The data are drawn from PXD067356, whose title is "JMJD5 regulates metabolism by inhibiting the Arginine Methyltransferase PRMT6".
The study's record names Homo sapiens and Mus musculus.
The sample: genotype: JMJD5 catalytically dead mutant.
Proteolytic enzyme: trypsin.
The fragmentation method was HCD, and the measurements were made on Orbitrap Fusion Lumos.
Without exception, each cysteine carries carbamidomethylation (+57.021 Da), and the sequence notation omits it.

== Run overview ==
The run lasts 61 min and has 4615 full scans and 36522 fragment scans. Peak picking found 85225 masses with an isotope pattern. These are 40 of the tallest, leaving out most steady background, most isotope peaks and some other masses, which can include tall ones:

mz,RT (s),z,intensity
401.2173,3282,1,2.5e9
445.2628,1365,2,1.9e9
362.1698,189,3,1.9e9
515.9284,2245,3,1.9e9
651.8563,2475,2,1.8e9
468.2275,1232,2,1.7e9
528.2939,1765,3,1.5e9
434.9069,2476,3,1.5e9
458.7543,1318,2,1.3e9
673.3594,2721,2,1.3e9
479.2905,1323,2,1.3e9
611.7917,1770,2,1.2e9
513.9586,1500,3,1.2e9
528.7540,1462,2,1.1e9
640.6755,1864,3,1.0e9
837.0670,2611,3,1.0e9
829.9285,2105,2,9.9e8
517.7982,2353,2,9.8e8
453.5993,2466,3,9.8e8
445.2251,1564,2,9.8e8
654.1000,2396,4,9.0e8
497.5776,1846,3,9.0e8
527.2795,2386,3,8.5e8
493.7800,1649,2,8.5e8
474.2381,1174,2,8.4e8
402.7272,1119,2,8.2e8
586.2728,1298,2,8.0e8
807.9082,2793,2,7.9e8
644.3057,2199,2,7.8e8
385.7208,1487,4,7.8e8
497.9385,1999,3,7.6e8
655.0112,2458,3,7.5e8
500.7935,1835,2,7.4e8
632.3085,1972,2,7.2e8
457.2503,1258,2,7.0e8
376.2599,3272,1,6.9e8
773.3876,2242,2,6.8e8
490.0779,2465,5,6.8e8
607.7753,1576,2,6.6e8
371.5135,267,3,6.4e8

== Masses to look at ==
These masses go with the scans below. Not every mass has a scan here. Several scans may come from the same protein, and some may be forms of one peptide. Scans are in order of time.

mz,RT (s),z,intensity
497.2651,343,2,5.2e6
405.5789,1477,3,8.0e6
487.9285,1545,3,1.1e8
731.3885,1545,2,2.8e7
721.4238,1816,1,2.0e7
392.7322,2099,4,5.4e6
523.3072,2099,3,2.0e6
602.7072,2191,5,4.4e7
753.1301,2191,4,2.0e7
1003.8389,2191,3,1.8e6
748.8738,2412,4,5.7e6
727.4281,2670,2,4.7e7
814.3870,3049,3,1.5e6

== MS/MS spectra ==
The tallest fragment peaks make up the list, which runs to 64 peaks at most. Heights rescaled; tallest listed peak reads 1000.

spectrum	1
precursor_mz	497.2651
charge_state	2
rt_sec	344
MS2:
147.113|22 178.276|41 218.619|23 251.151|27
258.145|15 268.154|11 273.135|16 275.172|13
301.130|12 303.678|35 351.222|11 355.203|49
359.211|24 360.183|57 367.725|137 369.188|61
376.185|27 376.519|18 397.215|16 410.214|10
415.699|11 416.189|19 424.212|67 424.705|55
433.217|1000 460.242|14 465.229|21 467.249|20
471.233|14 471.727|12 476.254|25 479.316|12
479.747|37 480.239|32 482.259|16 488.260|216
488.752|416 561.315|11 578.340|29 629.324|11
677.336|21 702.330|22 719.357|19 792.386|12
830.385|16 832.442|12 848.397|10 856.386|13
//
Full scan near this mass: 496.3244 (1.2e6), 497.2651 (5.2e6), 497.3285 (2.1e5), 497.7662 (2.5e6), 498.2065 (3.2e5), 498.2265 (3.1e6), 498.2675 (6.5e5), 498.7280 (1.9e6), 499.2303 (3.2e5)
Interpreted peaks: 147.113 is y1; 258.145 is y2-NH3; 275.172 is y2; 359.211 is y5-NH3^2+; 360.183 is b6^2+; 367.725 is y5^2+; 415.699 is b7-NH3^2+; 416.189 is b4; 424.212 is b7^2+; 460.242 is y7-NH3^2+; 488.260 is precursor-H2O^2+; 488.752 is precursor-NH3^2+; 561.315 is y4-NH3; 578.340 is y4; 702.330 is b6-NH3; 719.357 is b6; 830.385 is b7-NH3; 832.442 is y6-NH3
Proposed sequence: GSDRFRQK
Certainty: 95%
Not ruled out: none found
From: GTPase-activating protein and VPS9 domain-containing protein 1 (GAPVD1, Q14C86)

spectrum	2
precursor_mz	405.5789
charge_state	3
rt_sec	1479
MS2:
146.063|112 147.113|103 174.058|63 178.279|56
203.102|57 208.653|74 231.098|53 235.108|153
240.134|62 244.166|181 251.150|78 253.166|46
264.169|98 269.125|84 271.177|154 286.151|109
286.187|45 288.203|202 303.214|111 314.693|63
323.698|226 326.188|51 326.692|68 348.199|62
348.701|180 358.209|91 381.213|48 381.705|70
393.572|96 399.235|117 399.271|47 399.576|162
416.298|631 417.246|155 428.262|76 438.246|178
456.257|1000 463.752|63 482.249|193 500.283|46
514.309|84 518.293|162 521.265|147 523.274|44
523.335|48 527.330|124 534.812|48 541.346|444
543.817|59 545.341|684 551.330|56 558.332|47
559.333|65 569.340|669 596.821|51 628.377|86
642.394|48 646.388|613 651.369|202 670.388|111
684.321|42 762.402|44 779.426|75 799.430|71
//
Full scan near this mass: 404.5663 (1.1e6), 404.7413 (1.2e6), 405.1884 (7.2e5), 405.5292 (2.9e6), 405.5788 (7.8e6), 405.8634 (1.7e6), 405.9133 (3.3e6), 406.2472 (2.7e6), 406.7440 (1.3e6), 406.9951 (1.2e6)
Interpreted peaks: 147.113 is y1; 203.102 is int(TE-CO); 208.653 is y3^2+; 231.098 is int(TE); 264.169 is y4-H2O^2+; 269.125 is b2-NH3; 286.151 is b2; 286.187 is y2-NH3; 303.214 is y2; 314.693 is y5-H2O^2+; 323.698 is y5^2+; 326.692 is b6-H2O^2+; 399.235 is b3; 399.271 is y3-NH3; 399.576 is precursor-H2O^3+; 416.298 is y3; 428.262 is a4; 438.246 is b4-H2O; 456.257 is b4; 500.283 is int(TEIR); 527.330 is y4-H2O; 534.812 is b9^2+; 541.346 is a5; 545.341 is y4; 551.330 is b5-H2O; 569.340 is b5; 628.377 is y5-H2O; 642.394 is a6; 646.388 is y5; 670.388 is b6; 799.430 is b7
Proposed sequence: ERLGLTEIRK
Certainty: 99%
Not ruled out: none found
From: U4/U6 small nuclear ribonucleoprotein Prp31 (PRPF31, Q8WWY3)

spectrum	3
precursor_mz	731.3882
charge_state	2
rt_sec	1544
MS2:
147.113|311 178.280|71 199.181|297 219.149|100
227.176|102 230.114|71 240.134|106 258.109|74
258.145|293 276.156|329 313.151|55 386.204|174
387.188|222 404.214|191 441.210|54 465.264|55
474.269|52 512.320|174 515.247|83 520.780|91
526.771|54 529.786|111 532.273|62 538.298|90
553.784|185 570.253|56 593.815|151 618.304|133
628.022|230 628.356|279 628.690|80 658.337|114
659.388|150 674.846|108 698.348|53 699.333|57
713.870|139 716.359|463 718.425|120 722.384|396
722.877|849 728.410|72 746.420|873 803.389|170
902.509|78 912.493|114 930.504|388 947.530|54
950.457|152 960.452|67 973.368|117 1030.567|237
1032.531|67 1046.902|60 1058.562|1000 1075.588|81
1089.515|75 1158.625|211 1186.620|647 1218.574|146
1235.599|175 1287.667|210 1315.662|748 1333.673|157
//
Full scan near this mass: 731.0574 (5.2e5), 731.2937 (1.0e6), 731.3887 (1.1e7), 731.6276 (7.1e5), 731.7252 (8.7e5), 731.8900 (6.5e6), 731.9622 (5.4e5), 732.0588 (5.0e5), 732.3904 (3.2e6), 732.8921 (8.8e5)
Interpreted peaks: 147.113 is y1; 199.181 is a2; 227.176 is b2; 230.114 is int(QE-CO); 258.109 is int(QE); 258.145 is y2-H2O; 276.156 is y2; 313.151 is int(PSQ); 386.204 is y3-H2O; 387.188 is y3-NH3; 404.214 is y3; 441.210 is int(PSQQ); 512.320 is b4; 515.247 is y4-NH3; 520.780 is b9-H2O^2+; 529.786 is b9^2+; 532.273 is y4; 553.784 is y9^2+; 570.253 is int(PSQQE); 593.815 is b10^2+; 618.304 is y10^2+; 658.337 is b11^2+; 659.388 is b5; 674.846 is y11^2+; 698.348 is y6-H2O; 699.333 is y6-NH3; 716.359 is y6; 718.425 is a6; 722.384 is precursor-H2O^2+; 722.877 is precursor-NH3^2+; 728.410 is b6-H2O; 746.420 is b6; 803.389 is y7; 902.509 is a8; 912.493 is b8-H2O; 930.504 is b8; 950.457 is y8; 1030.567 is a9; 1058.562 is b9; 1158.625 is a10; 1186.620 is b10; 1218.574 is y10-NH3; 1235.599 is y10; 1287.667 is a11; 1315.662 is b11
Proposed sequence: LIERFSPSQQEK
Certainty: 99%
Not ruled out: none found
From: GTPase-activating protein and VPS9 domain-containing protein 1 (GAPVD1, Q14C86)

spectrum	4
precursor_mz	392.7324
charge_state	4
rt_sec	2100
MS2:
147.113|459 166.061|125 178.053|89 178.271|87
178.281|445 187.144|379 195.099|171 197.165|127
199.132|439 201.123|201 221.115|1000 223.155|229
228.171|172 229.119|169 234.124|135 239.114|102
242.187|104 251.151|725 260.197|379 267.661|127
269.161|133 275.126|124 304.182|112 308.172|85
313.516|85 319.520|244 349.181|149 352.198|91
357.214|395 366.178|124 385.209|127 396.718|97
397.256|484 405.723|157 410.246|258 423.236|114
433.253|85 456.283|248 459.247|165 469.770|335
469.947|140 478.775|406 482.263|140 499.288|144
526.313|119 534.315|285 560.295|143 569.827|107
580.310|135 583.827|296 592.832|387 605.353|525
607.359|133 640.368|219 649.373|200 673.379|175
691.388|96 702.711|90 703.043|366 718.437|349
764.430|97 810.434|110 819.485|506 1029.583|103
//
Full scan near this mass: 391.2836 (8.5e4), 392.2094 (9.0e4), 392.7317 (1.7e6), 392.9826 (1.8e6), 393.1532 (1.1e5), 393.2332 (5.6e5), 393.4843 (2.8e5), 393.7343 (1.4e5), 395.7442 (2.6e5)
Interpreted peaks: 147.113 is y1; 199.132 is y3^2+; 201.123 is int(LD-CO); 223.155 is int(IH-CO); 229.119 is int(LD); 239.114 is int(HT); 242.187 is y2-H2O; 251.151 is int(IH); 260.197 is y2; 267.661 is y4^2+; 275.126 is int(HH); 319.520 is y8^3+; 352.198 is int(IHT); 357.214 is y9^3+; 366.178 is int(DIH); 397.256 is y3; 410.246 is y7^2+; 423.236 is int(HTLA); 433.253 is y11^3+; 459.247 is int(LAHH); 469.770 is y8-H2O^2+; 478.775 is y8^2+; 482.263 is b4-NH3; 499.288 is b4; 526.313 is y9-H2O^2+; 534.315 is y4; 583.827 is y10-H2O^2+; 592.832 is y10^2+; 605.353 is y5; 640.368 is y11-H2O^2+; 649.373 is y11^2+; 718.437 is y6; 819.485 is y7
Proposed sequence: [+43.0058]-VKLDIHTLAHHLK
Certainty: 85%
Not ruled out: none found
From: GTPase-activating protein and VPS9 domain-containing protein 1 (GAPVD1, Q14C86)

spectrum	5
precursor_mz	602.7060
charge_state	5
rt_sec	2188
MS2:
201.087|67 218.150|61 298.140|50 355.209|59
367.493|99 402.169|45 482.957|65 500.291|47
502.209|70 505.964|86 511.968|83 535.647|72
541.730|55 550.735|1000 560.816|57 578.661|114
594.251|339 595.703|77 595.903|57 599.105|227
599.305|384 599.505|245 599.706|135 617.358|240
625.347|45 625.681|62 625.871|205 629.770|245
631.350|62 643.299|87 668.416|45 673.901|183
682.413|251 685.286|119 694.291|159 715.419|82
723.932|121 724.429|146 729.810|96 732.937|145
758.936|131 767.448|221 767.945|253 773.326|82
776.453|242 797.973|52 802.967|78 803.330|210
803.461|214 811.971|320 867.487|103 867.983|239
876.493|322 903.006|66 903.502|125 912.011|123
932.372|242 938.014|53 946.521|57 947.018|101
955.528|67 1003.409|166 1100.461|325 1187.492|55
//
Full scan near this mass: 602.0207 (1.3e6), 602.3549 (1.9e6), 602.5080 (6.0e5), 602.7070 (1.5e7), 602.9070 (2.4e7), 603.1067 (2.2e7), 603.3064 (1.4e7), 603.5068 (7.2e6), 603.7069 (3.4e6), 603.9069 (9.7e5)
Interpreted peaks: 201.087 is int(AE); 218.150 is y2; 298.140 is int(PAE); 355.209 is y3; 367.493 is y9^3+; 402.169 is y6^2+; 502.209 is y8^2+; 541.730 is y9-H2O^2+; 550.735 is y9^2+; 560.816 is b9-NH3^2+; 594.251 is y10^2+; 599.105 is precursor-H2O^5+; 599.305 is precursor-NH3^5+; 599.505 is precursor-NH3^5+ isotope; 599.706 is precursor-NH3^5+ 2nd isotope; 617.358 is b10-NH3^2+; 625.871 is b10^2+; 629.770 is y11^2+; 643.299 is y5; 673.901 is b11-NH3^2+; 682.413 is b11^2+; 685.286 is y12-H2O^2+; 694.291 is y12^2+; 723.932 is b12-H2O^2+; 724.429 is b12-NH3^2+; 729.810 is y13^2+; 732.937 is b12^2+; 767.448 is b13-H2O^2+; 767.945 is b13-NH3^2+; 773.326 is y14^2+; 776.453 is b13^2+; 802.967 is b14-H2O^2+; 803.330 is y6; 803.461 is b14-NH3^2+; 811.971 is b14^2+; 867.487 is b15-H2O^2+; 867.983 is b15-NH3^2+; 876.493 is b15^2+; 903.006 is b16-H2O^2+; 903.502 is b16-NH3^2+; 912.011 is b16^2+; 932.372 is y7; 946.521 is b17-H2O^2+; 947.018 is b17-NH3^2+; 955.528 is b17^2+; 1003.409 is y8; 1100.461 is y9; 1187.492 is y10
Proposed sequence: QQRINLDRLIITSAEASPAECCQHAK
Certainty: 99%
Not ruled out: none found
From: GTPase-activating protein and VPS9 domain-containing protein 1 (GAPVD1, Q14C86)

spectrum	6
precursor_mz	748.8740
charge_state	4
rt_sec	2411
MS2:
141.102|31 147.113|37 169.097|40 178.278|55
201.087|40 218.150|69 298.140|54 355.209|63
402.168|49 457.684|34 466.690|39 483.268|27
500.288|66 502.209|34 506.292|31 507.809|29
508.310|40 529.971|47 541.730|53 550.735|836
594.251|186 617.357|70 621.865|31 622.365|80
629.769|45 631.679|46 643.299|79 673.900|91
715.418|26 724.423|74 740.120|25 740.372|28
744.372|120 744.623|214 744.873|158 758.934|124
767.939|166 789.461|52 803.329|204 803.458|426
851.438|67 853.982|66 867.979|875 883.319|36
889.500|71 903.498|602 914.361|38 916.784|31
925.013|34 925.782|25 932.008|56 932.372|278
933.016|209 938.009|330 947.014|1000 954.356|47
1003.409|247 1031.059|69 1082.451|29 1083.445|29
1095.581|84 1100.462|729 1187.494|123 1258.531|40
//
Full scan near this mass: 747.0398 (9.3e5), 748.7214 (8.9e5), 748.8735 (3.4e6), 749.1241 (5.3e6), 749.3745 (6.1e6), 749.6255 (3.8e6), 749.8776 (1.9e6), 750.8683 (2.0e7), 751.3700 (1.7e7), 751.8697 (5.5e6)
Relative to scan 5, the neutral mass is about 17.03 Da lighter. Shared peaks include scan 5's y7, y8, y8^2+, y9, y9^2+, y10, y10^2+ and y11^2+. Moved by the same mass, divided by the ion's charge: that scan's b10^2+ to 617.357, b11^2+ to 673.900, b12^2+ to 724.423, b13^2+ to 767.939, b14^2+ to 803.458.
Interpreted peaks: 141.102 is int(PA-CO); 147.113 is y1; 169.097 is int(PA); 201.087 is int(AE); 218.150 is y2; 298.140 is int(PAE); 355.209 is y3; 402.168 is y6^2+; 457.684 is y7-H2O^2+; 466.690 is y7^2+; 483.268 is y4; 502.209 is y8^2+; 541.730 is y9-H2O^2+; 550.735 is y9^2+; 594.251 is y10^2+; 617.357 is b10^2+; 629.769 is y11^2+; 631.679 is b17^3+; 643.299 is y5; 673.900 is b11^2+; 715.418 is b12-H2O^2+; 724.423 is b12^2+; 744.372 is precursor-H2O^4+; 744.623 is precursor-NH3^4+; 744.873 is precursor-NH3^4+ isotope; 758.934 is b13-H2O^2+; 767.939 is b13^2+; 803.329 is y6; 803.458 is b14^2+; 851.438 is b7; 867.979 is b15^2+; 903.498 is b16^2+; 914.361 is y7-H2O; 925.782 is b24^3+; 932.372 is y7; 938.009 is b17-H2O^2+; 947.014 is b17^2+; 1003.409 is y8; 1031.059 is b19^2+; 1082.451 is y9-H2O; 1083.445 is y9-NH3; 1095.581 is b20^2+; 1100.462 is y9; 1187.494 is y10; 1258.531 is y11
Proposed sequence: [-17.0265]-QQRINLDRLIITSAEASPAECCQHAK
Certainty: 99%
Not ruled out: none found
From: GTPase-activating protein and VPS9 domain-containing protein 1 (GAPVD1, Q14C86)

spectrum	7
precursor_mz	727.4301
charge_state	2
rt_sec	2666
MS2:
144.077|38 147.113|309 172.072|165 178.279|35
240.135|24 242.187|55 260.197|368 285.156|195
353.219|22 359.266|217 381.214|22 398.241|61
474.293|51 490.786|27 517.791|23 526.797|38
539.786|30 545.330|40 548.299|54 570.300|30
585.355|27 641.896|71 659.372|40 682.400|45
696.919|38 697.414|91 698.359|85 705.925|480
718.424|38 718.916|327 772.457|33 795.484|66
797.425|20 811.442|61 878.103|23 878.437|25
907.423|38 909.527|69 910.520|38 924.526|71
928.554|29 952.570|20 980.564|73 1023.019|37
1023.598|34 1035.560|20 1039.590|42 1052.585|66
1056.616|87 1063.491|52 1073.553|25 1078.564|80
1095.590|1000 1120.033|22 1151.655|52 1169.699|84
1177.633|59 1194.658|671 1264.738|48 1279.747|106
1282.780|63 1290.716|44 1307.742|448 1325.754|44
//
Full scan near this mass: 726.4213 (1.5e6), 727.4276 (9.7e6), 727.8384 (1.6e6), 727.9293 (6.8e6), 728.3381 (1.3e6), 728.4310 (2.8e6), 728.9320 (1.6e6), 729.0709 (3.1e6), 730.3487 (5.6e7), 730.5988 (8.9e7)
Interpreted peaks: 144.077 is a1; 147.113 is y1; 172.072 is b1; 242.187 is y2-H2O; 260.197 is y2; 285.156 is b2; 359.266 is y3; 381.214 is b3-NH3; 398.241 is b3; 474.293 is y4; 490.786 is b8^2+; 539.786 is b9-NH3^2+; 545.330 is y5; 548.299 is b9^2+; 585.355 is y10^2+; 641.896 is y11^2+; 659.372 is y6; 682.400 is b5; 718.424 is precursor-H2O^2+; 718.916 is precursor-NH3^2+; 772.457 is y7; 795.484 is b6; 909.527 is b7; 928.554 is y8; 952.570 is a8; 980.564 is b8; 1039.590 is y9-NH3; 1056.616 is y9; 1078.564 is b9-NH3; 1095.590 is b9; 1169.699 is y10; 1177.633 is b10-NH3; 1194.658 is b10; 1279.747 is a11; 1282.780 is y11; 1290.716 is b11-NH3; 1307.742 is b11
Proposed sequence: [+43.0058]-QLIQRLNADVLK
Certainty: 85%
Not ruled out: none found
From: GTPase-activating protein and VPS9 domain-containing protein 1 (GAPVD1, Q14C86)

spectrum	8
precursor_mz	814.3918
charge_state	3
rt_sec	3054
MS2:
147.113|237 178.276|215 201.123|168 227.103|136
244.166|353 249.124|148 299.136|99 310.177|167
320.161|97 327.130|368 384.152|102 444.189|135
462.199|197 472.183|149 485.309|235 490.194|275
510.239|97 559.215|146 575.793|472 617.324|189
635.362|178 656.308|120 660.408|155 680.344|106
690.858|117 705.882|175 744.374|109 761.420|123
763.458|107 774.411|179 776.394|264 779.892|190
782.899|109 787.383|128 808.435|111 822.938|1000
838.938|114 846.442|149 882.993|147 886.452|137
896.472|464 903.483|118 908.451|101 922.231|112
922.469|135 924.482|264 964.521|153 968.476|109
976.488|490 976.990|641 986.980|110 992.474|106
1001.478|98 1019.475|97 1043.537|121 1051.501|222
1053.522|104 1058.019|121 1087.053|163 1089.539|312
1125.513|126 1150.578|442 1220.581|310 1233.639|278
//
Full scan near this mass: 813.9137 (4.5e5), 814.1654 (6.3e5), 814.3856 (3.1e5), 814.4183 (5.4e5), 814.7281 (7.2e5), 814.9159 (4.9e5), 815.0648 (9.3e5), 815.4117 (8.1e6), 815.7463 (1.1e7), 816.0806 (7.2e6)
Interpreted peaks: 147.113 is y1; 299.136 is a3; 310.177 is y2; 327.130 is b3; 462.199 is a4; 472.183 is b4-H2O; 490.194 is b4; 656.308 is y5; 705.882 is y11^2+; 774.411 is y12^2+; 822.938 is y13^2+; 896.472 is y14^2+; 976.488 is y15^2+; 976.990 is y15^2+ isotope; 1058.019 is y16^2+
Proposed sequence: [-17.0265]-QNTYCFPHSLRWIVSQMYK
Certainty: 99%
Not ruled out: none found
From: GTPase-activating protein and VPS9 domain-containing protein 1 (GAPVD1, Q14C86)

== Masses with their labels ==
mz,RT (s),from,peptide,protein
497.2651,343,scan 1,GSDRFRQK,GAPVD1
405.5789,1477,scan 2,ERLGLTEIRK,PRPF31
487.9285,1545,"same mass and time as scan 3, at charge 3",LIERFSPSQQEK,GAPVD1
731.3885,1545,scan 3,LIERFSPSQQEK,GAPVD1
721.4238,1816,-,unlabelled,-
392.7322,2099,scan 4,[+43.0058]-VKLDIHTLAHHLK,GAPVD1
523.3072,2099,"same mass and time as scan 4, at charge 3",[+43.0058]-VKLDIHTLAHHLK,GAPVD1
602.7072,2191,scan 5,QQRINLDRLIITSAEASPAECCQHAK,GAPVD1
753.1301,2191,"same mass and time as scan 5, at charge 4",QQRINLDRLIITSAEASPAECCQHAK,GAPVD1
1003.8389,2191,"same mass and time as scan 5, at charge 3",QQRINLDRLIITSAEASPAECCQHAK,GAPVD1
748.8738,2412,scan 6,[-17.0265]-QQRINLDRLIITSAEASPAECCQHAK,GAPVD1
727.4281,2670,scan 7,[+43.0058]-QLIQRLNADVLK,GAPVD1
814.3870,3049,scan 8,[-17.0265]-QNTYCFPHSLRWIVSQMYK,GAPVD1

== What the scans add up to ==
- Scans 1, 3, 4, 5, 6, 7 and 8: 6 peptides of GTPase-activating protein and VPS9 domain-containing protein 1 (GAPVD1, Q14C86). These scans cover residues 2-14, 25-36, 50-75, 222-233, 239-246 and 271-289 of its 1478 residues.